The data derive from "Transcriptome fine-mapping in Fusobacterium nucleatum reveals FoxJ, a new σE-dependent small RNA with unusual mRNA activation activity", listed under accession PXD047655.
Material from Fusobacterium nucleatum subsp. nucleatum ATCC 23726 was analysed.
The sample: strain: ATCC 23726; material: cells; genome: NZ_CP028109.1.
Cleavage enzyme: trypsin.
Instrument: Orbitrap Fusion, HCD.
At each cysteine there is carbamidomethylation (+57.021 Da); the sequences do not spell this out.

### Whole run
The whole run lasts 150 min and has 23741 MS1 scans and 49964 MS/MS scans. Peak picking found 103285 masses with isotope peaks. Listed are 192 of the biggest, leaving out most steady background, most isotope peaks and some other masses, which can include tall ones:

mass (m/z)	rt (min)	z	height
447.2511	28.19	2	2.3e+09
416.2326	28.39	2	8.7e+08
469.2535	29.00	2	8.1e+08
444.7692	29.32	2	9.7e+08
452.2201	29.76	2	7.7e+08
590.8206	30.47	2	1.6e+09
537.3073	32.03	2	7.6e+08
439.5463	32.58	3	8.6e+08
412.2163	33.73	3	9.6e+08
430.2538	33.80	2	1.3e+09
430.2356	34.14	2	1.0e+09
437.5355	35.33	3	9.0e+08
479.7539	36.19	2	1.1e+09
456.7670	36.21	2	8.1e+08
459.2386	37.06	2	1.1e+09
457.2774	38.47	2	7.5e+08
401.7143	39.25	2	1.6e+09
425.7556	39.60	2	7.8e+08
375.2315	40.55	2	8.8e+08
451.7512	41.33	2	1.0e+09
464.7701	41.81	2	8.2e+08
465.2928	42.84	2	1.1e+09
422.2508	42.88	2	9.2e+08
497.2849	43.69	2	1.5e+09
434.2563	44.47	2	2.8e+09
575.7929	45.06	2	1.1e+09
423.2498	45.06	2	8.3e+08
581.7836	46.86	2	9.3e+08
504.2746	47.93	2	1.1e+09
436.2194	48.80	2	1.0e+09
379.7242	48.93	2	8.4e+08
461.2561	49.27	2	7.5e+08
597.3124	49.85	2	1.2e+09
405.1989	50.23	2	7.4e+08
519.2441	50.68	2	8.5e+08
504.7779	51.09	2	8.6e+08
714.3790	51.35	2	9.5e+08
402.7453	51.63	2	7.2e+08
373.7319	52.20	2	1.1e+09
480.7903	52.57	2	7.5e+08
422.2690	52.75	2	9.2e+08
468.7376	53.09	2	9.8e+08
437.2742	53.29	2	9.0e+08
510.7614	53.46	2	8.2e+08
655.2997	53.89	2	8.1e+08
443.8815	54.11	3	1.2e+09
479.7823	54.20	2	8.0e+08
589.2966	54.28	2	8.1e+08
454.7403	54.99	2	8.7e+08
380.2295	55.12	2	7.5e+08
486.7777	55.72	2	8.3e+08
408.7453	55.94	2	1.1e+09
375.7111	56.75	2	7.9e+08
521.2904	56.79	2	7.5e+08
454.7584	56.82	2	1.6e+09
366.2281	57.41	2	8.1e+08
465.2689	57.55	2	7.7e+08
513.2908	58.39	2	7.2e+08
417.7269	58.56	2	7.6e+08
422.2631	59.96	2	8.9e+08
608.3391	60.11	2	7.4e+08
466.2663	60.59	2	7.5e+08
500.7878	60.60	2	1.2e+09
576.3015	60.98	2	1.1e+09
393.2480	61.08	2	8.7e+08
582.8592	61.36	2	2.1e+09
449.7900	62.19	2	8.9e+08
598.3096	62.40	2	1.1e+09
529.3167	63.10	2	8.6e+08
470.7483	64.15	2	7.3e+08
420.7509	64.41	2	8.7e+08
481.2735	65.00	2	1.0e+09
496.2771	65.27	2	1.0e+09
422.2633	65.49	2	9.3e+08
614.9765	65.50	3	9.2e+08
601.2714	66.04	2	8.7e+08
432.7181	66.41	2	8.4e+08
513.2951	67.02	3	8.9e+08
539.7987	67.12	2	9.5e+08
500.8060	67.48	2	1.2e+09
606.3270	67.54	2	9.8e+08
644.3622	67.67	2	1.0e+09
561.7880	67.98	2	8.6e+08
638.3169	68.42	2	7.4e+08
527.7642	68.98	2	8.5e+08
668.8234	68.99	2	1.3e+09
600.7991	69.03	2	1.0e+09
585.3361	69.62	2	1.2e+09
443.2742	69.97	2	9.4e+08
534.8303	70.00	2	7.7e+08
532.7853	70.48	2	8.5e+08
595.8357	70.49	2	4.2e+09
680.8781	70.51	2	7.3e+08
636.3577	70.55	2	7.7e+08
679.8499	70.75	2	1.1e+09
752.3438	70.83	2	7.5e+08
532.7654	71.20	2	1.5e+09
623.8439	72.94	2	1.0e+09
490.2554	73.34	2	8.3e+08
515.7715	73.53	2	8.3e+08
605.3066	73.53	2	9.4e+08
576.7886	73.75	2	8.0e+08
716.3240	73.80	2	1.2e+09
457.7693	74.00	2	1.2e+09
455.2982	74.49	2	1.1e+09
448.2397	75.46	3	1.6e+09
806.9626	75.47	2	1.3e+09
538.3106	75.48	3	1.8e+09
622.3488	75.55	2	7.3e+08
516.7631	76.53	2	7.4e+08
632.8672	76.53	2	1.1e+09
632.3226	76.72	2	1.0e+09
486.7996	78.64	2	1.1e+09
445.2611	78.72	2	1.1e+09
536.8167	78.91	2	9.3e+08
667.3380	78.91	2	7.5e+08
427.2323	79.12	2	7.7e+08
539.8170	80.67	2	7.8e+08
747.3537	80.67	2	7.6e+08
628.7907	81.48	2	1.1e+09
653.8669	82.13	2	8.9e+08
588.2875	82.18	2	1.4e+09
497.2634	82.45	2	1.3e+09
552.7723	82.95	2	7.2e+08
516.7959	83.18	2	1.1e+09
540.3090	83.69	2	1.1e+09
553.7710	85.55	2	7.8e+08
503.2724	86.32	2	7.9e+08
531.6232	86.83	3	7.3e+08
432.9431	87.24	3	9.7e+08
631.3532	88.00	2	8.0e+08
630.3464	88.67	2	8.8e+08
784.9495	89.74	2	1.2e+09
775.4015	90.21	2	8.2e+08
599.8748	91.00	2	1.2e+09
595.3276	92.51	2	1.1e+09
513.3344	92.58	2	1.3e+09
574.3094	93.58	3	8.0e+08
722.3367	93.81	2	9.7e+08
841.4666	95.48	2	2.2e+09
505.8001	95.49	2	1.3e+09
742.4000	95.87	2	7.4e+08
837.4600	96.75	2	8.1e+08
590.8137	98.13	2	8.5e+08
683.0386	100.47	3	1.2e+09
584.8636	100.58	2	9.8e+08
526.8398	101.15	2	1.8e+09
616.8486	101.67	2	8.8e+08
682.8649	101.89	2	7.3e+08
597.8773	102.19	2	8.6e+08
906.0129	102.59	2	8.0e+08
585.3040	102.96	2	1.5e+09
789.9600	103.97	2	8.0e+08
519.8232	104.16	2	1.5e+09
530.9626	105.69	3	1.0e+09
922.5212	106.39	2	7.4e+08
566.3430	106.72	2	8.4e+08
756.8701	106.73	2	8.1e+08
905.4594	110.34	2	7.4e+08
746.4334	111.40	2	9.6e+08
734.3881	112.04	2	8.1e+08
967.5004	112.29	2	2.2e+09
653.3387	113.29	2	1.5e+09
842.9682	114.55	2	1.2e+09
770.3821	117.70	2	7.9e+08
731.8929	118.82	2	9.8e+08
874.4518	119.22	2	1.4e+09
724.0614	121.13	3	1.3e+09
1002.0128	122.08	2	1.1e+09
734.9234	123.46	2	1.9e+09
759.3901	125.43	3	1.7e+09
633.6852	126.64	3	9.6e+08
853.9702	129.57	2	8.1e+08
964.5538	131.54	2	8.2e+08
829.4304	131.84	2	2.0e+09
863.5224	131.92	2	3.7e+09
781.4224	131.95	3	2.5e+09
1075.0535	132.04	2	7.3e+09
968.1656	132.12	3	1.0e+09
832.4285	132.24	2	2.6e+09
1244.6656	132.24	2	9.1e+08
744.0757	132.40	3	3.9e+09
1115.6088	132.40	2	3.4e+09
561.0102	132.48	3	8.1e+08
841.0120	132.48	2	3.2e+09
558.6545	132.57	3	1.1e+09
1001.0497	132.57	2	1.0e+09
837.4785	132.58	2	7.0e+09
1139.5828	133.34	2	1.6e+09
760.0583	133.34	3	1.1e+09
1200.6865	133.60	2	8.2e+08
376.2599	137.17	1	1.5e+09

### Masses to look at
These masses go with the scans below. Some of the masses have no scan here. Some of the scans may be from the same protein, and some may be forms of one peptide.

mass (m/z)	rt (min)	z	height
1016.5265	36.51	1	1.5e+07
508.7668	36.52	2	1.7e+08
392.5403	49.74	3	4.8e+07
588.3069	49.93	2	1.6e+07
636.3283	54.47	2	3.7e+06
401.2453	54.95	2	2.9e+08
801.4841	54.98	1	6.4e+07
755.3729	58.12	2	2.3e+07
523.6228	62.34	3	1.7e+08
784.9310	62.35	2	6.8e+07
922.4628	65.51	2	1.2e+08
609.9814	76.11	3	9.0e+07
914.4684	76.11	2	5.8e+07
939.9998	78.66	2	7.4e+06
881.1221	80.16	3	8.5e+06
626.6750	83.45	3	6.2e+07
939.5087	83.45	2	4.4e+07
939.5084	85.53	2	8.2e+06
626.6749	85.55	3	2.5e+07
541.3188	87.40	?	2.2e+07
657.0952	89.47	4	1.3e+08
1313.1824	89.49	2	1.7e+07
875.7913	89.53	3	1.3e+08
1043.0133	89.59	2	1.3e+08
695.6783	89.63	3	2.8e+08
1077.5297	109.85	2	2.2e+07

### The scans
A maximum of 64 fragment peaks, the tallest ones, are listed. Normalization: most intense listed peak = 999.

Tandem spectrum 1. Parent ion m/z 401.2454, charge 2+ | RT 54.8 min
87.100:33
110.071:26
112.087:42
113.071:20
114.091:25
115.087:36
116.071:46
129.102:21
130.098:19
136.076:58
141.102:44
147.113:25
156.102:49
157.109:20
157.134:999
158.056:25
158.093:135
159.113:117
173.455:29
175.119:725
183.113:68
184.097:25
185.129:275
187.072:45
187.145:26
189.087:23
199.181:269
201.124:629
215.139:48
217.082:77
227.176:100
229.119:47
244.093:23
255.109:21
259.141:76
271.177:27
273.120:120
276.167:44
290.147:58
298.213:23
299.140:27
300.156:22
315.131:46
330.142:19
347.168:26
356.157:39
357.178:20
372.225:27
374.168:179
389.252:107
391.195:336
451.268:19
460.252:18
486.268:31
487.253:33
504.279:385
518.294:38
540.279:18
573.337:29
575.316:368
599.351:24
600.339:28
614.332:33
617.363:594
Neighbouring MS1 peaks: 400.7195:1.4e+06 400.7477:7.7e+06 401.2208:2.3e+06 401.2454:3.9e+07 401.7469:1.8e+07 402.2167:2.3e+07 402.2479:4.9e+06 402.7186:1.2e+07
Proposed peptides:
1) AILITDR [0.99]
Peak labels:
87.100:33 <?>
110.071:26 <?>
112.087:42 <imm(R-NH3)>
113.071:20 <?>
114.091:25 <?>
115.087:36 <?>
116.071:46 <?>
129.102:21 <?>
130.098:19 <?>
136.076:58 <?>
141.102:44 <?>
147.113:25 <?>
156.102:49 <?>
157.109:20 <y1-H2O>
157.134:999 <a2>
158.056:25 <?>
158.093:135 <y1-NH3>
159.113:117 <?>
173.455:29 <?>
175.119:725 <y1>
183.113:68 <?>
184.097:25 <?>
185.129:275 <b2>
187.072:45 <?>
187.145:26 <int. IT-CO>
189.087:23 <int. TD-CO>
199.181:269 <int. IL-CO>
201.124:629 <?>
215.139:48 <int. IT>
217.082:77 <int. TD>
227.176:100 <int. IL>
229.119:47 <?>
244.093:23 <?>
255.109:21 <?>
259.141:76 <?>
271.177:27 <?>
273.120:120 <y2-NH3>
276.167:44 <?>
290.147:58 <y2>
298.213:23 <b3>
299.140:27 <?>
300.156:22 <?>
315.131:46 <?>
330.142:19 <?>
347.168:26 <?>
356.157:39 <?>
357.178:20 <?>
372.225:27 <?>
374.168:179 <y3-NH3>
389.252:107 <?>
391.195:336 <y3>
451.268:19 <?>
460.252:18 <?>
486.268:31 <y4-H2O>
487.253:33 <y4-NH3>
504.279:385 <y4>
518.294:38 <?>
540.279:18 <?>
573.337:29 <?>
575.316:368 <?>
599.351:24 <y5-H2O>
600.339:28 <y5-NH3>
614.332:33 <?>
617.363:594 <y5>

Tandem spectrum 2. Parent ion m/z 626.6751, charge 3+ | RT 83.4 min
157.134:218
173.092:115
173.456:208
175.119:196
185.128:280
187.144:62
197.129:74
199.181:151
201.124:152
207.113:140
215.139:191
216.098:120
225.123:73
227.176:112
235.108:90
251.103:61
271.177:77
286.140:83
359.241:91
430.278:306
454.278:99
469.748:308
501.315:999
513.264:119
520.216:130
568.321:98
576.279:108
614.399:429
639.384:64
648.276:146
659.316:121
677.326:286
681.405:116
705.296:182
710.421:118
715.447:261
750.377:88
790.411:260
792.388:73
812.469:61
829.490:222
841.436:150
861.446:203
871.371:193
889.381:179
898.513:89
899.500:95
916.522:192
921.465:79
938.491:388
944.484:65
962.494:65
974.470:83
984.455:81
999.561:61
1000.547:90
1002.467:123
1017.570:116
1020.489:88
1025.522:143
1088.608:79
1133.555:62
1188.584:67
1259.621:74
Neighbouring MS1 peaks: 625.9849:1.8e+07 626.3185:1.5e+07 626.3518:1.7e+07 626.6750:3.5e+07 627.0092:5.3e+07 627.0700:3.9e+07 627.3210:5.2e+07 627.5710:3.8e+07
Proposed peptides:
1) KFGGADTLATSNTIAAAIR [0.99]
Peak labels:
157.134:218 <int. LA-CO>
173.092:115 <int. AT>
173.456:208 <?>
175.119:196 <y1>
185.128:280 <int. LA>
187.144:62 <int. TL-CO>
197.129:74 <int. TL-H2O>
199.181:151 <?>
201.124:152 <?>
207.113:140 <?>
215.139:191 <int. TL>
216.098:120 <int. NT>
225.123:73 <?>
227.176:112 <?>
235.108:90 <?>
251.103:61 <?>
271.177:77 <y2-NH3>
286.140:83 <?>
359.241:91 <y3>
430.278:306 <y4>
454.278:99 <?>
469.748:308 <?>
501.315:999 <y5>
513.264:119 <?>
520.216:130 <?>
568.321:98 <?>
576.279:108 <b6>
614.399:429 <y6>
639.384:64 <?>
648.276:146 <?>
659.316:121 <b7-H2O>
677.326:286 <b7>
681.405:116 <?>
705.296:182 <?>
710.421:118 <?>
715.447:261 <y7>
750.377:88 <?>
790.411:260 <b8>
792.388:73 <?>
812.469:61 <y8-NH3>
829.490:222 <y8>
841.436:150 <?>
861.446:203 <b9>
871.371:193 <?>
889.381:179 <?>
898.513:89 <y9-H2O>
899.500:95 <y9-NH3>
916.522:192 <y9>
921.465:79 <?>
938.491:388 <?>
944.484:65 <b10-H2O>
962.494:65 <b10>
974.470:83 <?>
984.455:81 <?>
999.561:61 <y10-H2O>
1000.547:90 <y10-NH3>
1002.467:123 <?>
1017.570:116 <y10>
1020.489:88 <?>
1025.522:143 <?>
1088.608:79 <y11>
1133.555:62 <?>
1188.584:67 <?>
1259.621:74 <?>
Likely interfering peptide: EAEAHQGPSIIIAYSPCINHGIK, 4+, precursor 627.07. Ions: 454.28: y4; 568.32: y5; 681.41: y6; 841.44: y7; 938.49: y8; 1025.52: y9; 1133.56: b11; 1188.58: y10; 1259.62: y11

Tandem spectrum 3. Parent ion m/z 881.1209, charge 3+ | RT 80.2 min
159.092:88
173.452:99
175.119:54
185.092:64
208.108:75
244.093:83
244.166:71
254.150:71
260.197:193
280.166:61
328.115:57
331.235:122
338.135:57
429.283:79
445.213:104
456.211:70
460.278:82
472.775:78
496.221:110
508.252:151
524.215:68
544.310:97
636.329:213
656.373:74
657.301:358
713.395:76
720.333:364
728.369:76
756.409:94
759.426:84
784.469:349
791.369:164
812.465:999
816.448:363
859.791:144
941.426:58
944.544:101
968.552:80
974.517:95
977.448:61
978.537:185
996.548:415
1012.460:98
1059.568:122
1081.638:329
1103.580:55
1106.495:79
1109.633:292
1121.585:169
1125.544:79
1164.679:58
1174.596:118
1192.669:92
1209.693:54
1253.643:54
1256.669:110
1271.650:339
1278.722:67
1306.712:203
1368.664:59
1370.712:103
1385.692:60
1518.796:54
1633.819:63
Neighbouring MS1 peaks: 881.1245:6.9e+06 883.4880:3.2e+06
Proposed peptides:
1) GTIIRDGVPSIM[Oxidation]NPDDKGGLEEALK [0.99]
Peak labels:
159.092:88 <?>
173.452:99 <?>
175.119:54 <?>
185.092:64 <int. PS>
208.108:75 <?>
244.093:83 <?>
244.166:71 <a3>
254.150:71 <b3-H2O>
260.197:193 <y2>
280.166:61 <?>
328.115:57 <int. PDD>
331.235:122 <y3>
338.135:57 <?>
429.283:79 <?>
445.213:104 <int. PSIM[Oxidation]>
456.211:70 <int. PDDK>
460.278:82 <y4>
472.775:78 <y9 2+>
496.221:110 <?>
508.252:151 <?>
524.215:68 <?>
544.310:97 <?>
636.329:213 <y12 2+>
656.373:74 <b6>
657.301:358 <?>
713.395:76 <b7>
720.333:364 <?>
728.369:76 <?>
756.409:94 <?>
759.426:84 <y7>
784.469:349 <a8>
791.369:164 <?>
812.465:999 <b8>
816.448:363 <y8>
859.791:144 <p-CH4SO 3+>
941.426:58 <?>
944.544:101 <y9>
968.552:80 <a10>
974.517:95 <?>
977.448:61 <?>
978.537:185 <b10-H2O>
996.548:415 <b10>
1012.460:98 <?>
1059.568:122 <y10>
1081.638:329 <a11>
1103.580:55 <?>
1106.495:79 <?>
1109.633:292 <b11>
1121.585:169 <?>
1125.544:79 <?>
1164.679:58 <?>
1174.596:118 <y11>
1192.669:92 <b12-CH4SO>
1209.693:54 <?>
1253.643:54 <y12-H2O>
1256.669:110 <b12>
1271.650:339 <y12>
1278.722:67 <?>
1306.712:203 <b13-CH4SO>
1368.664:59 <y13-NH3>
1370.712:103 <b13>
1385.692:60 <y13>
1518.796:54 <b15-CH4SO>
1633.819:63 <b16-CH4SO>

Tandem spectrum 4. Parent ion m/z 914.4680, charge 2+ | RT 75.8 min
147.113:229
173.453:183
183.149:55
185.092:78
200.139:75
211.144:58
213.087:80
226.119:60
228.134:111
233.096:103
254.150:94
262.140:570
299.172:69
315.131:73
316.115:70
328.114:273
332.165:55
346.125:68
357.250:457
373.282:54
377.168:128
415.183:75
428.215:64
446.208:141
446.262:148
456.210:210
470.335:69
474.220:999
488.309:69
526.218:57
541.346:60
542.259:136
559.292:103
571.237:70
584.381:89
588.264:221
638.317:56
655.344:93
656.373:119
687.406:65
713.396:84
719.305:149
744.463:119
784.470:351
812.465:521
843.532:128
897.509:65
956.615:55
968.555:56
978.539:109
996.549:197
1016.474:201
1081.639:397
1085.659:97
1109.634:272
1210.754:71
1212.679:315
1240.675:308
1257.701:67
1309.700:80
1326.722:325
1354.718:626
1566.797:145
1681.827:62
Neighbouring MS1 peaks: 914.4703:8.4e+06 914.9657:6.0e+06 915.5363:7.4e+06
Against scan 3, this peptide measures about 813.42 Da lighter. Shared peaks include scan 3's b6, b7, b8, b10 and b11.
Proposed peptides:
1) GTIIRDGVPSIMNPDDK [0.99]
Peak labels:
147.113:229 <y1>
173.453:183 <?>
183.149:55 <?>
185.092:78 <int. PS>
200.139:75 <?>
211.144:58 <?>
213.087:80 <int. PD>
226.119:60 <?>
228.134:111 <?>
233.096:103 <?>
254.150:94 <b3-H2O>
262.140:570 <y2>
299.172:69 <?>
315.131:73 <?>
316.115:70 <?>
328.114:273 <int. PDD>
332.165:55 <int. SIM>
346.125:68 <?>
357.250:457 <?>
373.282:54 <?>
377.168:128 <y3>
415.183:75 <?>
428.215:64 <?>
446.208:141 <int. SIMN>
446.262:148 <?>
456.210:210 <y4-H2O>
470.335:69 <?>
474.220:999 <y4>
488.309:69 <?>
526.218:57 <?>
541.346:60 <b5>
542.259:136 <?>
559.292:103 <?>
571.237:70 <y5-NH3>
584.381:89 <?>
588.264:221 <y5>
638.317:56 <?>
655.344:93 <?>
656.373:119 <b6>
687.406:65 <?>
713.396:84 <b7>
719.305:149 <y6>
744.463:119 <?>
784.470:351 <a8>
812.465:521 <b8>
843.532:128 <?>
897.509:65 <?>
956.615:55 <?>
968.555:56 <a10>
978.539:109 <b10-H2O>
996.549:197 <b10>
1016.474:201 <y9>
1081.639:397 <a11>
1085.659:97 <?>
1109.634:272 <b11>
1210.754:71 <?>
1212.679:315 <a12>
1240.675:308 <b12>
1257.701:67 <?>
1309.700:80 <?>
1326.722:325 <a13>
1354.718:626 <b13>
1566.797:145 <b15>
1681.827:62 <b16>

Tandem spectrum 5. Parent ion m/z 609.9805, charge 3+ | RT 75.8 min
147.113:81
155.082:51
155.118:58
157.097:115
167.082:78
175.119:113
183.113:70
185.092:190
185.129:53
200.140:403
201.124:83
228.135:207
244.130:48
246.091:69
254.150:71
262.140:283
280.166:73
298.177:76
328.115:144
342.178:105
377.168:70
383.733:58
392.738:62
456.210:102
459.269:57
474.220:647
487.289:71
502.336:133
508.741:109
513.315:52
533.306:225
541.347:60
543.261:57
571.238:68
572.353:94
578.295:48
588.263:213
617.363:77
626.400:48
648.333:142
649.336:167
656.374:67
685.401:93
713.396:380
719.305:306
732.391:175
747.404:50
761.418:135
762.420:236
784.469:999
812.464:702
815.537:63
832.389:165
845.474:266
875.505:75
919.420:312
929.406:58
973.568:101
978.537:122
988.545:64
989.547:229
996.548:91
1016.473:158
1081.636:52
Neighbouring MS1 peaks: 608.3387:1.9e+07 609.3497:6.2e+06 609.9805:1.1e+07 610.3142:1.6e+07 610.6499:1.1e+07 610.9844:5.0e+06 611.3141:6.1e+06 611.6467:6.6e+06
Same neutral mass as scan 4, at another charge and at about the same time. Shared peaks include that scan's b10, y1, y2, y3, y4, y5, y6 and y9.
Proposed peptides:
1) GTIIRDGVPSIMNPDDK [0.99]
Peak labels:
147.113:81 <y1>
155.082:51 <?>
155.118:58 <?>
157.097:115 <int. GV>
167.082:78 <int. PS-H2O>
175.119:113 <?>
183.113:70 <int. SI-H2O>
185.092:190 <int. PS>
185.129:53 <?>
200.140:403 <?>
201.124:83 <int. SI>
228.135:207 <?>
244.130:48 <y2-H2O>
246.091:69 <int. MN>
254.150:71 <b3-H2O>
262.140:283 <y2>
280.166:73 <int. PSI-H2O>
298.177:76 <int. PSI>
328.115:144 <int. PDD>
342.178:105 <?>
377.168:70 <y3>
383.733:58 <?>
392.738:62 <?>
456.210:102 <y4-H2O>
459.269:57 <?>
474.220:647 <y4>
487.289:71 <?>
502.336:133 <?>
508.741:109 <y9 2+>
513.315:52 <?>
533.306:225 <?>
541.347:60 <b5>
543.261:57 <int. PSIMN>
571.238:68 <y5-NH3>
572.353:94 <?>
578.295:48 <?>
588.263:213 <y5>
617.363:77 <?>
626.400:48 <?>
648.333:142 <?>
649.336:167 <?>
656.374:67 <b6>
685.401:93 <a7>
713.396:380 <b7>
719.305:306 <y6>
732.391:175 <?>
747.404:50 <?>
761.418:135 <?>
762.420:236 <?>
784.469:999 <a8>
812.464:702 <b8>
815.537:63 <?>
832.389:165 <y7>
845.474:266 <?>
875.505:75 <?>
919.420:312 <y8>
929.406:58 <?>
973.568:101 <?>
978.537:122 <b10-H2O>
988.545:64 <?>
989.547:229 <?>
996.548:91 <b10>
1016.473:158 <y9>
1081.636:52 <?>

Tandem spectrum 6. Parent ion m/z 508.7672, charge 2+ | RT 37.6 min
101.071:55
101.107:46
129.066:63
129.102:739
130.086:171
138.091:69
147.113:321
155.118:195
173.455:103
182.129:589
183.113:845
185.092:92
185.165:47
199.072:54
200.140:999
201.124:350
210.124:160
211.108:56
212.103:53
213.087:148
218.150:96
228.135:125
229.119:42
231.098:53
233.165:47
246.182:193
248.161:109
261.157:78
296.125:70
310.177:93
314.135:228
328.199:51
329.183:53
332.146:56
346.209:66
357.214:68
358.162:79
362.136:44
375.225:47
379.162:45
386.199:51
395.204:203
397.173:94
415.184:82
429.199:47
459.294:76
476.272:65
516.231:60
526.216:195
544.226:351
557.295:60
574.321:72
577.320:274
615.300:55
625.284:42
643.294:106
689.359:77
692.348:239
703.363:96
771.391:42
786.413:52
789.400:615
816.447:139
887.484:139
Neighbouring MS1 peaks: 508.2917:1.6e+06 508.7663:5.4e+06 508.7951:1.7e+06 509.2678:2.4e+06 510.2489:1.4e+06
Proposed peptides:
1) QVPDTTEVK [0.99]
Peak labels:
101.071:55 <a1>
101.107:46 <imm(K)>
129.066:63 <?>
129.102:739 <y1-H2O>
130.086:171 <y1-NH3>
138.091:69 <?>
147.113:321 <y1>
155.118:195 <?>
173.455:103 <?>
182.129:589 <?>
183.113:845 <?>
185.092:92 <?>
185.165:47 <?>
199.072:54 <?>
200.140:999 <a2>
201.124:350 <?>
210.124:160 <b2-H2O>
211.108:56 <b2-NH3>
212.103:53 <?>
213.087:148 <?>
218.150:96 <?>
228.135:125 <b2>
229.119:42 <?>
231.098:53 <?>
233.165:47 <?>
246.182:193 <y2>
248.161:109 <?>
261.157:78 <?>
296.125:70 <int. PDT-H2O>
310.177:93 <?>
314.135:228 <int. PDT>
328.199:51 <?>
329.183:53 <?>
332.146:56 <int. TTE>
346.209:66 <?>
357.214:68 <y3-H2O>
358.162:79 <?>
362.136:44 <?>
375.225:47 <y3>
379.162:45 <?>
386.199:51 <y7-H2O 2+>
395.204:203 <y7 2+>
397.173:94 <?>
415.184:82 <int. PDTT>
429.199:47 <?>
459.294:76 <?>
476.272:65 <y4>
516.231:60 <?>
526.216:195 <?>
544.226:351 <int. PDTTE>
557.295:60 <?>
574.321:72 <?>
577.320:274 <y5>
615.300:55 <?>
625.284:42 <b6-NH3>
643.294:106 <int. PDTTEV>
689.359:77 <?>
692.348:239 <y6>
703.363:96 <?>
771.391:42 <y7-H2O>
786.413:52 <?>
789.400:615 <y7>
816.447:139 <?>
887.484:139 <?>
Likely interfering peptide: KALEDLQAK, 2+, precursor 508.29. Ions: 218.15: y2; 346.21: y3; 459.29: y4; 557.30: b5; 574.32: y5; 703.36: y6; 816.45: y7; 887.48: y8

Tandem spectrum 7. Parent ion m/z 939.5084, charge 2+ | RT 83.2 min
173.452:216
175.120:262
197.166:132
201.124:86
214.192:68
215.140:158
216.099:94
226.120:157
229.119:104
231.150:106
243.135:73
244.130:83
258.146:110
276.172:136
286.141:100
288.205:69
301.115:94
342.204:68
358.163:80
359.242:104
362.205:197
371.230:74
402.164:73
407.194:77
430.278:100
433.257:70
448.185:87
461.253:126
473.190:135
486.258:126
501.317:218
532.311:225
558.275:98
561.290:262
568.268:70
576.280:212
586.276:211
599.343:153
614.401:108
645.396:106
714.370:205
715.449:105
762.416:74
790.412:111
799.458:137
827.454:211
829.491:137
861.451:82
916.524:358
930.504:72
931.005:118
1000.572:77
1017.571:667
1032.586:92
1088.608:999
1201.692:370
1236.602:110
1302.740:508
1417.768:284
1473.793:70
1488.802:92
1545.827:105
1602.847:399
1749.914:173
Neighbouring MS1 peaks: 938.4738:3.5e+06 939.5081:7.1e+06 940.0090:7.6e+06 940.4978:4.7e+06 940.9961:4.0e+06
The same neutral mass as scan 2, at another charge and at about the same time. Recurring here: scan 2's y4, y5, y6, y7, y8, y9, y10 and y11.
Proposed peptides:
1) KFGGADTLATSNTIAAAIR [0.99]
Peak labels:
173.452:216 <?>
175.120:262 <y1>
197.166:132 <?>
201.124:86 <?>
214.192:68 <?>
215.140:158 <int. TL>
216.099:94 <int. NT>
226.120:157 <?>
229.119:104 <?>
231.150:106 <?>
243.135:73 <?>
244.130:83 <?>
258.146:110 <?>
276.172:136 <b2>
286.141:100 <?>
288.205:69 <y2>
301.115:94 <int. GGAD>
342.204:68 <?>
358.163:80 <?>
359.242:104 <y3>
362.205:197 <?>
371.230:74 <?>
402.164:73 <?>
407.194:77 <?>
430.278:100 <y4>
433.257:70 <a5>
448.185:87 <?>
461.253:126 <b5>
473.190:135 <?>
486.258:126 <?>
501.317:218 <y5>
532.311:225 <?>
558.275:98 <?>
561.290:262 <?>
568.268:70 <?>
576.280:212 <b6>
586.276:211 <?>
599.343:153 <?>
614.401:108 <y6>
645.396:106 <?>
714.370:205 <?>
715.449:105 <y7>
762.416:74 <a8>
790.412:111 <b8>
799.458:137 <?>
827.454:211 <?>
829.491:137 <y8>
861.451:82 <b9>
916.524:358 <y9>
930.504:72 <p-H2O 2+>
931.005:118 <p-NH3 2+>
1000.572:77 <?>
1017.571:667 <y10>
1032.586:92 <?>
1088.608:999 <y11>
1201.692:370 <y12>
1236.602:110 <?>
1302.740:508 <y13>
1417.768:284 <y14>
1473.793:70 <?>
1488.802:92 <y15>
1545.827:105 <y16>
1602.847:399 <y17>
1749.914:173 <y18>
Likely interfering peptide: DKYGTSLDQNLLGISQK, 2+, precursor 940.50. Ions: 244.13: b2; 362.21: y3; 407.19: b3; 532.31: y5; 645.40: y6; 1473.79: y14

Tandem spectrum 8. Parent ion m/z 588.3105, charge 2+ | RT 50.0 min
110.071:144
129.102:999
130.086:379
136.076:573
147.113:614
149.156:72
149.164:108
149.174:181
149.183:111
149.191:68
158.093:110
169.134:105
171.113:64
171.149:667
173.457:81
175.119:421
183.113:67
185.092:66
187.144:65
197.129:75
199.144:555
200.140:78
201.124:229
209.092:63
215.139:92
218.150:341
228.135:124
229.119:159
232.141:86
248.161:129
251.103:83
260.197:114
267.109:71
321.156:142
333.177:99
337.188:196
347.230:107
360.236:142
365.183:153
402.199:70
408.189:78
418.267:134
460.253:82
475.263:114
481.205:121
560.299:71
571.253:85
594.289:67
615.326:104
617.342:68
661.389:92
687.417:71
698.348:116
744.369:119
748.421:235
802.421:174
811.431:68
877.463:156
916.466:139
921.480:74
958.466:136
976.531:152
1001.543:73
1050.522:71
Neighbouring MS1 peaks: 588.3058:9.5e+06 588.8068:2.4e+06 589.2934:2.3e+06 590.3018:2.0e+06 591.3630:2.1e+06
Proposed peptides:
1) [Gln->pyro-Glu]-QPGVLHEVDAK [0.90]
Peak labels:
110.071:144 <imm(H)>
129.102:999 <y1-H2O>
130.086:379 <y1-NH3>
136.076:573 <?>
147.113:614 <y1>
149.156:72 <?>
149.164:108 <?>
149.174:181 <?>
149.183:111 <?>
149.191:68 <?>
158.093:110 <?>
169.134:105 <?>
171.113:64 <?>
171.149:667 <?>
173.457:81 <?>
175.119:421 <?>
183.113:67 <?>
185.092:66 <?>
187.144:65 <?>
197.129:75 <?>
199.144:555 <?>
200.140:78 <y2-H2O>
201.124:229 <y2-NH3>
209.092:63 <b2>
215.139:92 <?>
218.150:341 <y2>
228.135:124 <?>
229.119:159 <?>
232.141:86 <?>
248.161:129 <?>
251.103:83 <?>
260.197:114 <?>
267.109:71 <?>
321.156:142 <?>
333.177:99 <y3>
337.188:196 <a4>
347.230:107 <?>
360.236:142 <?>
365.183:153 <b4>
402.199:70 <?>
408.189:78 <?>
418.267:134 <?>
460.253:82 <b5-H2O>
475.263:114 <y9-H2O 2+>
481.205:121 <int. HEVD>
560.299:71 <?>
571.253:85 <?>
594.289:67 <?>
615.326:104 <b6>
617.342:68 <?>
661.389:92 <?>
687.417:71 <?>
698.348:116 <y6>
744.369:119 <b7>
748.421:235 <?>
802.421:174 <?>
811.431:68 <y7>
877.463:156 <?>
916.466:139 <?>
921.480:74 <?>
958.466:136 <b9>
976.531:152 <?>
1001.543:73 <?>
1050.522:71 <?>

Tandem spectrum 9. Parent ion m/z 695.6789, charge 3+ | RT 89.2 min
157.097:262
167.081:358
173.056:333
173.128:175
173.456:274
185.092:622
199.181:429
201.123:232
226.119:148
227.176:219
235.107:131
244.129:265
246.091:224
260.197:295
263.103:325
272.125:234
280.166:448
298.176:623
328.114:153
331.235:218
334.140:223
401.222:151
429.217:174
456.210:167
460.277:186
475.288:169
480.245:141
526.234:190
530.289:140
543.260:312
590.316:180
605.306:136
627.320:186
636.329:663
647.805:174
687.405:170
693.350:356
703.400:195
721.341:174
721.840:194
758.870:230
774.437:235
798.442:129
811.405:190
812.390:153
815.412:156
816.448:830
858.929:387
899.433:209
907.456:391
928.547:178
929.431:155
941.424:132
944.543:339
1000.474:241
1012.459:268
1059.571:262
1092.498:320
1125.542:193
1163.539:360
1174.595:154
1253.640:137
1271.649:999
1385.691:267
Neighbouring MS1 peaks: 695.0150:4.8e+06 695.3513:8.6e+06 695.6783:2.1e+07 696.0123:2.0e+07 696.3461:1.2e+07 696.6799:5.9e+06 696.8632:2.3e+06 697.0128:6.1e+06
Relative to scan 3, the neutral mass is about 556.33 Da lighter. The peaks in common include that scan's y4, y8, y9, y10, y11, y12, y12 2+ and y13.
Proposed peptides:
1) DGVPSIMNPDDKGGLEEALK [0.99]
Peak labels:
157.097:262 <int. GV>
167.081:358 <int. PS-H2O>
173.056:333 <b2>
173.128:175 <int. SI-CO>
173.456:274 <?>
185.092:622 <int. PS>
199.181:429 <?>
201.123:232 <int. SI>
226.119:148 <?>
227.176:219 <?>
235.107:131 <?>
244.129:265 <a3>
246.091:224 <int. MN>
260.197:295 <y2>
263.103:325 <?>
272.125:234 <b3>
280.166:448 <int. PSI-H2O>
298.176:623 <int. PSI>
328.114:153 <int. PDD>
331.235:218 <y3>
334.140:223 <?>
401.222:151 <?>
429.217:174 <int. PSIM>
456.210:167 <b5>
460.277:186 <y4>
475.288:169 <?>
480.245:141 <?>
526.234:190 <?>
530.289:140 <y10 2+>
543.260:312 <int. PSIMN>
590.316:180 <?>
605.306:136 <y17 3+>
627.320:186 <y12-H2O 2+>
636.329:663 <y12 2+>
647.805:174 <?>
687.405:170 <?>
693.350:356 <y13 2+>
703.400:195 <?>
721.341:174 <?>
721.840:194 <?>
758.870:230 <y14 2+>
774.437:235 <?>
798.442:129 <y8-H2O>
811.405:190 <?>
812.390:153 <?>
815.412:156 <y15 2+>
816.448:830 <y8>
858.929:387 <y16 2+>
899.433:209 <?>
907.456:391 <y17 2+>
928.547:178 <?>
929.431:155 <?>
941.424:132 <?>
944.543:339 <y9>
1000.474:241 <?>
1012.459:268 <?>
1059.571:262 <y10>
1092.498:320 <?>
1125.542:193 <?>
1163.539:360 <?>
1174.595:154 <y11>
1253.640:137 <y12-H2O>
1271.649:999 <y12>
1385.691:267 <y13>

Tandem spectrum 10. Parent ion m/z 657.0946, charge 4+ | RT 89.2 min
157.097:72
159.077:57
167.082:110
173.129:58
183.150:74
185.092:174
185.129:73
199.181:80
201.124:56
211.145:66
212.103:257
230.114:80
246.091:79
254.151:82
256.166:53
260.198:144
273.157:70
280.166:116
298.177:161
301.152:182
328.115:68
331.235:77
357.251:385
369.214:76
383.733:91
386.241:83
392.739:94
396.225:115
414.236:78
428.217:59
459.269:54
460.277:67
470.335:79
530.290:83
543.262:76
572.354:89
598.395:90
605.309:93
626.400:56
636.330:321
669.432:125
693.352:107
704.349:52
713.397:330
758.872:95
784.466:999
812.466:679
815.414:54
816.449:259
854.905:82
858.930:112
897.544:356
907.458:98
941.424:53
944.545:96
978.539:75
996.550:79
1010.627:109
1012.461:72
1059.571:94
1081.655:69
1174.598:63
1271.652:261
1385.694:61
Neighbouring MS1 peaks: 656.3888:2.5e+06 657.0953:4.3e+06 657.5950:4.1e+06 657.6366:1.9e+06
Compared with scan 3, the neutral mass is about 15.99 Da lighter. The peaks in common include that scan's y4, y8, y9, y10, y11, y12, y12 2+ and y13.
Proposed peptides:
1) GTIIRDGVPSIMNPDDKGGLEEALK [0.99]
Peak labels:
157.097:72 <?>
159.077:57 <b2>
167.082:110 <?>
173.129:58 <?>
183.150:74 <?>
185.092:174 <?>
185.129:73 <?>
199.181:80 <?>
201.124:56 <?>
211.145:66 <?>
212.103:257 <?>
230.114:80 <?>
246.091:79 <?>
254.151:82 <b3-H2O>
256.166:53 <?>
260.198:144 <y2>
273.157:70 <?>
280.166:116 <int. PSI-H2O>
298.177:161 <int. PSI>
301.152:182 <int. DKG>
328.115:68 <int. PDD>
331.235:77 <y3>
357.251:385 <?>
369.214:76 <?>
383.733:91 <?>
386.241:83 <?>
392.739:94 <?>
396.225:115 <?>
414.236:78 <?>
428.217:59 <?>
459.269:54 <?>
460.277:67 <y4>
470.335:79 <?>
530.290:83 <y10 2+>
543.262:76 <int. PSIMN>
572.354:89 <?>
598.395:90 <?>
605.309:93 <y17 3+>
626.400:56 <?>
636.330:321 <y12 2+>
669.432:125 <?>
693.352:107 <y13 2+>
704.349:52 <?>
713.397:330 <b7>
758.872:95 <y14 2+>
784.466:999 <a8>
812.466:679 <b8>
815.414:54 <y15 2+>
816.449:259 <y8>
854.905:82 <?>
858.930:112 <y16 2+>
897.544:356 <?>
907.458:98 <y17 2+>
941.424:53 <?>
944.545:96 <y9>
978.539:75 <b10-H2O>
996.550:79 <b10>
1010.627:109 <?>
1012.461:72 <?>
1059.571:94 <y10>
1081.655:69 <?>
1174.598:63 <y11>
1271.652:261 <y12>
1385.694:61 <y13>

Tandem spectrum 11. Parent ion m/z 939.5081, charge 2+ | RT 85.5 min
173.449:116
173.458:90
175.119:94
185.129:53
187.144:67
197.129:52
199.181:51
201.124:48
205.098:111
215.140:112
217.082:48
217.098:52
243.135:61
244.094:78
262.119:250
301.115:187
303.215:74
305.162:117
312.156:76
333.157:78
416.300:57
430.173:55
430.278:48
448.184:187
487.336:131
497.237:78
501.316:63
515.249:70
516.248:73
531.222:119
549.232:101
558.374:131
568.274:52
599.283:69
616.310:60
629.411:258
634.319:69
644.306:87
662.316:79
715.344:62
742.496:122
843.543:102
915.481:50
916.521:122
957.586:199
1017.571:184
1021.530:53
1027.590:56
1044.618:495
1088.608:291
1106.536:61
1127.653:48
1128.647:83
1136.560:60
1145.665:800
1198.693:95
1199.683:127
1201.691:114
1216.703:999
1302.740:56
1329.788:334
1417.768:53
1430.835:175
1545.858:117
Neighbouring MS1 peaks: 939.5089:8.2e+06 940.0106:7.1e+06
Proposed peptides:
1) FGGADTLATSNTIAAAIRK [0.99]
Peak labels:
173.449:116 <?>
173.458:90 <?>
175.119:94 <?>
185.129:53 <int. LA>
187.144:67 <int. TL-CO>
197.129:52 <int. TL-H2O>
199.181:51 <?>
201.124:48 <?>
205.098:111 <b2>
215.140:112 <int. TL>
217.082:48 <int. DT>
217.098:52 <?>
243.135:61 <?>
244.094:78 <int. GAD>
262.119:250 <b3>
301.115:187 <int. GGAD>
303.215:74 <y2>
305.162:117 <a4>
312.156:76 <?>
333.157:78 <b4>
416.300:57 <y3>
430.173:55 <b5-H2O>
430.278:48 <?>
448.184:187 <b5>
487.336:131 <y4>
497.237:78 <?>
501.316:63 <?>
515.249:70 <?>
516.248:73 <?>
531.222:119 <b6-H2O>
549.232:101 <b6>
558.374:131 <y5>
568.274:52 <?>
599.283:69 <?>
616.310:60 <?>
629.411:258 <y6>
634.319:69 <a7>
644.306:87 <b7-H2O>
662.316:79 <b7>
715.344:62 <b8-H2O>
742.496:122 <y7>
843.543:102 <y8>
915.481:50 <?>
916.521:122 <?>
957.586:199 <y9>
1017.571:184 <?>
1021.530:53 <?>
1027.590:56 <y10-NH3>
1044.618:495 <y10>
1088.608:291 <?>
1106.536:61 <?>
1127.653:48 <y11-H2O>
1128.647:83 <y11-NH3>
1136.560:60 <?>
1145.665:800 <y11>
1198.693:95 <y12-H2O>
1199.683:127 <y12-NH3>
1201.691:114 <?>
1216.703:999 <y12>
1302.740:56 <?>
1329.788:334 <y13>
1417.768:53 <?>
1430.835:175 <y14>
1545.858:117 <y15>

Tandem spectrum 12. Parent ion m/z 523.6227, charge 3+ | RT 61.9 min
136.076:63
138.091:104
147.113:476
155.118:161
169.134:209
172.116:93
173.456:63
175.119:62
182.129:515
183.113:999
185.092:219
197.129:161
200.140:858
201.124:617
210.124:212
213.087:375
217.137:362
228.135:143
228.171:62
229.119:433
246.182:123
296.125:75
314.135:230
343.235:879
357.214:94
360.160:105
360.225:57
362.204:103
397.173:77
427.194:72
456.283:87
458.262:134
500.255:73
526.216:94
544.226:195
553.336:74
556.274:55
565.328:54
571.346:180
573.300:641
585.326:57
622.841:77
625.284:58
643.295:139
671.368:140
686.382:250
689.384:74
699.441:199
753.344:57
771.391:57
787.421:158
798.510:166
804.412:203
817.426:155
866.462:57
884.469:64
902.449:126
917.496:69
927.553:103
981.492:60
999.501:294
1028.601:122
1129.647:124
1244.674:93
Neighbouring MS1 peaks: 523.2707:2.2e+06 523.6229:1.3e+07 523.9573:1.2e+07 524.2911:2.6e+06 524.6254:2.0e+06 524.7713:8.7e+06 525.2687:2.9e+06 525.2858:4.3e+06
Compared with scan 6, the neutral mass is about 552.33 Da heavier. Recurring here: scan 6's b2, y1 and y2. Shifted by that mass, divided by the ion's charge: scan 6's y3 to 927.55 (y8 here), y4 to 1028.60 (y9 here), y5 to 1129.65 (y10 here), y6 to 1244.67 (y11 here), y7 2+ to 671.37 (y12 2+ here).
Proposed peptides:
1) QVPDTTEVKIDPVK [0.99]
Peak labels:
136.076:63 <?>
138.091:104 <?>
147.113:476 <y1>
155.118:161 <?>
169.134:209 <?>
172.116:93 <?>
173.456:63 <?>
175.119:62 <?>
182.129:515 <?>
183.113:999 <?>
185.092:219 <?>
197.129:161 <?>
200.140:858 <a2>
201.124:617 <?>
210.124:212 <b2-H2O>
213.087:375 <?>
217.137:362 <?>
228.135:143 <b2>
228.171:62 <y2-H2O>
229.119:433 <?>
246.182:123 <y2>
296.125:75 <int. PDT-H2O>
314.135:230 <int. PDT>
343.235:879 <y3>
357.214:94 <int. EVK>
360.160:105 <?>
360.225:57 <?>
362.204:103 <?>
397.173:77 <?>
427.194:72 <?>
456.283:87 <int. VKID>
458.262:134 <y4>
500.255:73 <?>
526.216:94 <?>
544.226:195 <int. PDTTE>
553.336:74 <y5-H2O>
556.274:55 <?>
565.328:54 <y10 2+>
571.346:180 <y5>
573.300:641 <?>
585.326:57 <?>
622.841:77 <y11 2+>
625.284:58 <b6-NH3>
643.295:139 <int. PDTTEV>
671.368:140 <y12 2+>
686.382:250 <?>
689.384:74 <?>
699.441:199 <y6>
753.344:57 <b7-H2O>
771.391:57 <?>
787.421:158 <?>
798.510:166 <y7>
804.412:203 <?>
817.426:155 <?>
866.462:57 <?>
884.469:64 <?>
902.449:126 <?>
917.496:69 <?>
927.553:103 <y8>
981.492:60 <b9-NH3>
999.501:294 <?>
1028.601:122 <y9>
1129.647:124 <y10>
1244.674:93 <y11>

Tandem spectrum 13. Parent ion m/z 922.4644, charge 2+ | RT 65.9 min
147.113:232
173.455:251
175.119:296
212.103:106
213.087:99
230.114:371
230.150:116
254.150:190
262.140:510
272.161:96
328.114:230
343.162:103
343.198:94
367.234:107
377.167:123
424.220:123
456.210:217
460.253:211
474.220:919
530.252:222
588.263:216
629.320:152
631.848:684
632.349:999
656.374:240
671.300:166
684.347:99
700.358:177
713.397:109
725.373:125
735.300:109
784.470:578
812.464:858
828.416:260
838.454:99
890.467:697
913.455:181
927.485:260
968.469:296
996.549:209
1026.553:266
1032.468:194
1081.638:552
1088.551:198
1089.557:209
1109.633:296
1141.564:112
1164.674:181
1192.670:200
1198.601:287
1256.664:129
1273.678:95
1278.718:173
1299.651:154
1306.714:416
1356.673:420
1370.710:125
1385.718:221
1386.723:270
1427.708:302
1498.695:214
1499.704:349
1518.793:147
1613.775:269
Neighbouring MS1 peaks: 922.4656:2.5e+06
Against scan 4, the neutral mass is about 15.99 Da heavier. Recurring here: that scan's b8, b10, b11, y1, y2, y3, y4 and y5. Shifted by that mass: that scan's b12 to 1256.66, b13 to 1370.71, y6 to 735.30, y9 to 1032.47.
Proposed peptides:
1) GTIIRDGVPSIM[Oxidation]NPDDK [0.99]
Peak labels:
147.113:232 <y1>
173.455:251 <?>
175.119:296 <?>
212.103:106 <?>
213.087:99 <?>
230.114:371 <?>
230.150:116 <?>
254.150:190 <b3-H2O>
262.140:510 <y2>
272.161:96 <b3>
328.114:230 <int. PDD>
343.162:103 <?>
343.198:94 <?>
367.234:107 <b4-H2O>
377.167:123 <y3>
424.220:123 <?>
456.210:217 <y4-H2O>
460.253:211 <?>
474.220:919 <y4>
530.252:222 <?>
588.263:216 <y5>
629.320:152 <?>
631.848:684 <?>
632.349:999 <?>
656.374:240 <b6>
671.300:166 <y6-CH4SO>
684.347:99 <?>
700.358:177 <?>
713.397:109 <b7>
725.373:125 <?>
735.300:109 <y6>
784.470:578 <a8>
812.464:858 <b8>
828.416:260 <?>
838.454:99 <?>
890.467:697 <p-CH4SO 2+>
913.455:181 <p-H2O 2+>
927.485:260 <?>
968.469:296 <y9-CH4SO>
996.549:209 <b10>
1026.553:266 <?>
1032.468:194 <y9>
1081.638:552 <a11>
1088.551:198 <?>
1089.557:209 <?>
1109.633:296 <b11>
1141.564:112 <?>
1164.674:181 <?>
1192.670:200 <b12-CH4SO>
1198.601:287 <?>
1256.664:129 <b12>
1273.678:95 <?>
1278.718:173 <?>
1299.651:154 <?>
1306.714:416 <b13-CH4SO>
1356.673:420 <?>
1370.710:125 <b13>
1385.718:221 <?>
1386.723:270 <?>
1427.708:302 <?>
1498.695:214 <?>
1499.704:349 <?>
1518.793:147 <b15-CH4SO>
1613.775:269 <?>
Likely interfering peptide: TKGEAGTGDVVQAVSHMR, 2+, precursor 921.96. Ions: 175.12: y1; 230.15: b2; 530.25: y4; 629.32: y5; 700.36: y6; 828.42: y7; 927.49: y8; 1026.55: y9; 1198.60: y11; 1299.65: y12; 1356.67: y13; 1427.71: y14; 1613.78: y16

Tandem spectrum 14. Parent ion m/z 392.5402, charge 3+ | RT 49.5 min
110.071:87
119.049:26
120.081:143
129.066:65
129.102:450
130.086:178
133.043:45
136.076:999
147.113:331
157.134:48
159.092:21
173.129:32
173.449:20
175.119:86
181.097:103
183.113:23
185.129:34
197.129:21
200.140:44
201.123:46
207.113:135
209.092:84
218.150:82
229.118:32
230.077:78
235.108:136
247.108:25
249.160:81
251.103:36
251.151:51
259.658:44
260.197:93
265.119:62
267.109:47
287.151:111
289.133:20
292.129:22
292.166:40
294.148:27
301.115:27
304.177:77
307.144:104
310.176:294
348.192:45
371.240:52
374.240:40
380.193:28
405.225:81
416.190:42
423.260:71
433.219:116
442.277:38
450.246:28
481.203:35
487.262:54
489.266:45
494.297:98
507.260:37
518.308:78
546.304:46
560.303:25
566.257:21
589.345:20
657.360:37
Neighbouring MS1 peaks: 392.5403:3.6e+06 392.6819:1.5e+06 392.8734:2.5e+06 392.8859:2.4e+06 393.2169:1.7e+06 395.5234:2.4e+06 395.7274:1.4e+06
Same neutral mass as scan 8, at another charge and at about the same time. Recurring here: scan 8's b2, y1 and y2.
Proposed peptides:
1) [Gln->pyro-Glu]-QPGVLHEVDAK [0.90]
Peak labels:
110.071:87 <imm(H)>
119.049:26 <?>
120.081:143 <?>
129.066:65 <?>
129.102:450 <y1-H2O>
130.086:178 <y1-NH3>
133.043:45 <?>
136.076:999 <?>
147.113:331 <y1>
157.134:48 <?>
159.092:21 <?>
173.129:32 <?>
173.449:20 <?>
175.119:86 <?>
181.097:103 <a2>
183.113:23 <?>
185.129:34 <?>
197.129:21 <?>
200.140:44 <y2-H2O>
201.123:46 <y2-NH3>
207.113:135 <?>
209.092:84 <b2>
218.150:82 <y2>
229.118:32 <?>
230.077:78 <?>
235.108:136 <?>
247.108:25 <?>
249.160:81 <?>
251.103:36 <?>
251.151:51 <?>
259.658:44 <?>
260.197:93 <?>
265.119:62 <?>
267.109:47 <?>
287.151:111 <?>
289.133:20 <?>
292.129:22 <?>
292.166:40 <?>
294.148:27 <?>
301.115:27 <?>
304.177:77 <?>
307.144:104 <?>
310.176:294 <?>
348.192:45 <?>
371.240:52 <?>
374.240:40 <?>
380.193:28 <?>
405.225:81 <?>
416.190:42 <?>
423.260:71 <?>
433.219:116 <?>
442.277:38 <?>
450.246:28 <?>
481.203:35 <?>
487.262:54 <?>
489.266:45 <?>
494.297:98 <?>
507.260:37 <?>
518.308:78 <?>
546.304:46 <?>
560.303:25 <?>
566.257:21 <?>
589.345:20 <?>
657.360:37 <?>

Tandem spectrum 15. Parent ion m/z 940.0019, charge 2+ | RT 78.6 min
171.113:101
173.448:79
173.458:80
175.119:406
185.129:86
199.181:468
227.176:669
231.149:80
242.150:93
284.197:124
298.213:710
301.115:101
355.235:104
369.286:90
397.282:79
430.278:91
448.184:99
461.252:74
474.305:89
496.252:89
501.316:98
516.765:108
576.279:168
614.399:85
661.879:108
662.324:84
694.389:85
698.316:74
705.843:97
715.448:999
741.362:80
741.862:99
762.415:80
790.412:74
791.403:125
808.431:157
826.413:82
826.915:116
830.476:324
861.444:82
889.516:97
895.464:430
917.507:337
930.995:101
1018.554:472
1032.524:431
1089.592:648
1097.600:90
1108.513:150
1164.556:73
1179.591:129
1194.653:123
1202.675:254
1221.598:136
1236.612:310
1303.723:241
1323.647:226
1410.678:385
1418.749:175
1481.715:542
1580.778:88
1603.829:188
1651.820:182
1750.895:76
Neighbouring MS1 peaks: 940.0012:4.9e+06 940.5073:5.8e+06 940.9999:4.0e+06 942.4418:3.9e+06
Against scan 2, this peptide measures about 0.99 Da heavier. Shared peaks include that scan's b6, b8, b9, y1, y4, y5, y6 and y7. Shifted by that mass: that scan's y8 to 830.48, y9 to 917.51, y10 to 1018.55, y11 to 1089.59.
Proposed peptides:
1) KFGGADTLATSN[Deamidated]TIAAAIR [0.99]
Peak labels:
171.113:101 <?>
173.448:79 <?>
173.458:80 <?>
175.119:406 <y1>
185.129:86 <?>
199.181:468 <?>
227.176:669 <?>
231.149:80 <?>
242.150:93 <?>
284.197:124 <?>
298.213:710 <?>
301.115:101 <int. GGAD>
355.235:104 <?>
369.286:90 <?>
397.282:79 <?>
430.278:91 <y4>
448.184:99 <?>
461.252:74 <b5>
474.305:89 <?>
496.252:89 <?>
501.316:98 <y5>
516.765:108 <?>
576.279:168 <b6>
614.399:85 <y6>
661.879:108 <?>
662.324:84 <?>
694.389:85 <?>
698.316:74 <?>
705.843:97 <?>
715.448:999 <y7>
741.362:80 <?>
741.862:99 <?>
762.415:80 <a8>
790.412:74 <b8>
791.403:125 <?>
808.431:157 <?>
826.413:82 <?>
826.915:116 <?>
830.476:324 <y8>
861.444:82 <b9>
889.516:97 <?>
895.464:430 <?>
917.507:337 <y9>
930.995:101 <p-H2O 2+>
1018.554:472 <y10>
1032.524:431 <?>
1089.592:648 <y11>
1097.600:90 <?>
1108.513:150 <?>
1164.556:73 <b12>
1179.591:129 <?>
1194.653:123 <?>
1202.675:254 <y12>
1221.598:136 <?>
1236.612:310 <?>
1303.723:241 <y13>
1323.647:226 <?>
1410.678:385 <?>
1418.749:175 <y14>
1481.715:542 <?>
1580.778:88 <?>
1603.829:188 <y17>
1651.820:182 <?>
1750.895:76 <y18>

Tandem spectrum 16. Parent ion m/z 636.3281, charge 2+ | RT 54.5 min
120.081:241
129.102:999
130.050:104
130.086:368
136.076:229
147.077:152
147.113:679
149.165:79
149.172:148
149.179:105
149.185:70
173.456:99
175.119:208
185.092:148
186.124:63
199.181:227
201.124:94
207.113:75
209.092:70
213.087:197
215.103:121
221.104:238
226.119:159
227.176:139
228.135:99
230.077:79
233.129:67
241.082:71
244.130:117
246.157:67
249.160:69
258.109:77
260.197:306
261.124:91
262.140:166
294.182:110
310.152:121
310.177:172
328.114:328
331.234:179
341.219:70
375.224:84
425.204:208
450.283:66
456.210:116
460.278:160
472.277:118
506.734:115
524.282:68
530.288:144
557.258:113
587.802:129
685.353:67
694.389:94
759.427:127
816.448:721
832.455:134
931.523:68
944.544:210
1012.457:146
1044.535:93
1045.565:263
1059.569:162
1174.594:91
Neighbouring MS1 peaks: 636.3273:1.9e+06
Relative to scan 9, this peptide measures about 813.37 Da lighter. The peaks in common include scan 9's y2, y3, y4, y8, y9, y10, y10 2+ and y11.
Proposed peptides:
1) PDDKGGLEEALK [0.99]
Peak labels:
120.081:241 <?>
129.102:999 <y1-H2O>
130.050:104 <?>
130.086:368 <y1-NH3>
136.076:229 <?>
147.077:152 <?>
147.113:679 <y1>
149.165:79 <?>
149.172:148 <?>
149.179:105 <?>
149.185:70 <?>
173.456:99 <?>
175.119:208 <?>
185.092:148 <a2>
186.124:63 <int. KG>
199.181:227 <?>
201.124:94 <?>
207.113:75 <?>
209.092:70 <?>
213.087:197 <b2>
215.103:121 <?>
221.104:238 <?>
226.119:159 <?>
227.176:139 <?>
228.135:99 <int. GGL>
230.077:79 <?>
233.129:67 <?>
241.082:71 <?>
244.130:117 <int. DK>
246.157:67 <?>
249.160:69 <?>
258.109:77 <?>
260.197:306 <y2>
261.124:91 <?>
262.140:166 <?>
294.182:110 <?>
310.152:121 <?>
310.177:172 <?>
328.114:328 <b3>
331.234:179 <y3>
341.219:70 <?>
375.224:84 <?>
425.204:208 <?>
450.283:66 <?>
456.210:116 <b4>
460.278:160 <y4>
472.277:118 <?>
506.734:115 <b10 2+>
524.282:68 <?>
530.288:144 <y10 2+>
557.258:113 <?>
587.802:129 <y11 2+>
685.353:67 <?>
694.389:94 <?>
759.427:127 <y7>
816.448:721 <y8>
832.455:134 <?>
931.523:68 <?>
944.544:210 <y9>
1012.457:146 <b10>
1044.535:93 <?>
1045.565:263 <?>
1059.569:162 <y10>
1174.594:91 <y11>

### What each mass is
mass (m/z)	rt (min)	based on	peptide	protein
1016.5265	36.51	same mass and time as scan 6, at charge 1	QVPDTTEVK	etfB
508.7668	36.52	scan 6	QVPDTTEVK	etfB
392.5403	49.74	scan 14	[Gln->pyro-Glu]-QPGVLHEVDAK	a variant or close relative of etfB
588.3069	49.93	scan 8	[Gln->pyro-Glu]-QPGVLHEVDAK	a variant or close relative of etfB
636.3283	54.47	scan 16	PDDKGGLEEALK	etfB
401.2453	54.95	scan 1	AILITDR	etfB
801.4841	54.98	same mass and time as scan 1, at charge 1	AILITDR	etfB
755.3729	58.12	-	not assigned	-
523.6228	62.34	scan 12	QVPDTTEVKIDPVK	etfB
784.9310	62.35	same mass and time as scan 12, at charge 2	QVPDTTEVKIDPVK	etfB
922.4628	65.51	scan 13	GTIIRDGVPSIM[Oxidation]NPDDK	etfB
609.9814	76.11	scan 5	GTIIRDGVPSIMNPDDK	etfB
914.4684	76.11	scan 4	GTIIRDGVPSIMNPDDK	etfB
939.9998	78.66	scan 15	KFGGADTLATSN[Deamidated]TIAAAIR	etfB
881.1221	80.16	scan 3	GTIIRDGVPSIM[Oxidation]NPDDKGGLEEALK	etfB
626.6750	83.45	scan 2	KFGGADTLATSNTIAAAIR	etfB
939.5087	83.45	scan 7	KFGGADTLATSNTIAAAIR	etfB
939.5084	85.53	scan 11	FGGADTLATSNTIAAAIRK	etfB
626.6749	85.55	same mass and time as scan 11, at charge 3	FGGADTLATSNTIAAAIRK	etfB
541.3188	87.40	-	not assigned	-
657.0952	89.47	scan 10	GTIIRDGVPSIMNPDDKGGLEEALK	etfB
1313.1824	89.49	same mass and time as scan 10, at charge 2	GTIIRDGVPSIMNPDDKGGLEEALK	etfB
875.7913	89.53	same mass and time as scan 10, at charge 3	GTIIRDGVPSIMNPDDKGGLEEALK	etfB
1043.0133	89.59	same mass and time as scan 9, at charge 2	DGVPSIMNPDDKGGLEEALK	etfB
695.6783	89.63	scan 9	DGVPSIMNPDDKGGLEEALK	etfB
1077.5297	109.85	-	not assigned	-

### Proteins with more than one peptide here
- Scans 1, 2, 3, 4, 5, 6, 7, 8, 9, 10, 11, 12, 13, 14, 15 and 16: 10 peptides of Electron transfer flavoprotein domain protein (etfB, D5RDU8) or of its close relatives.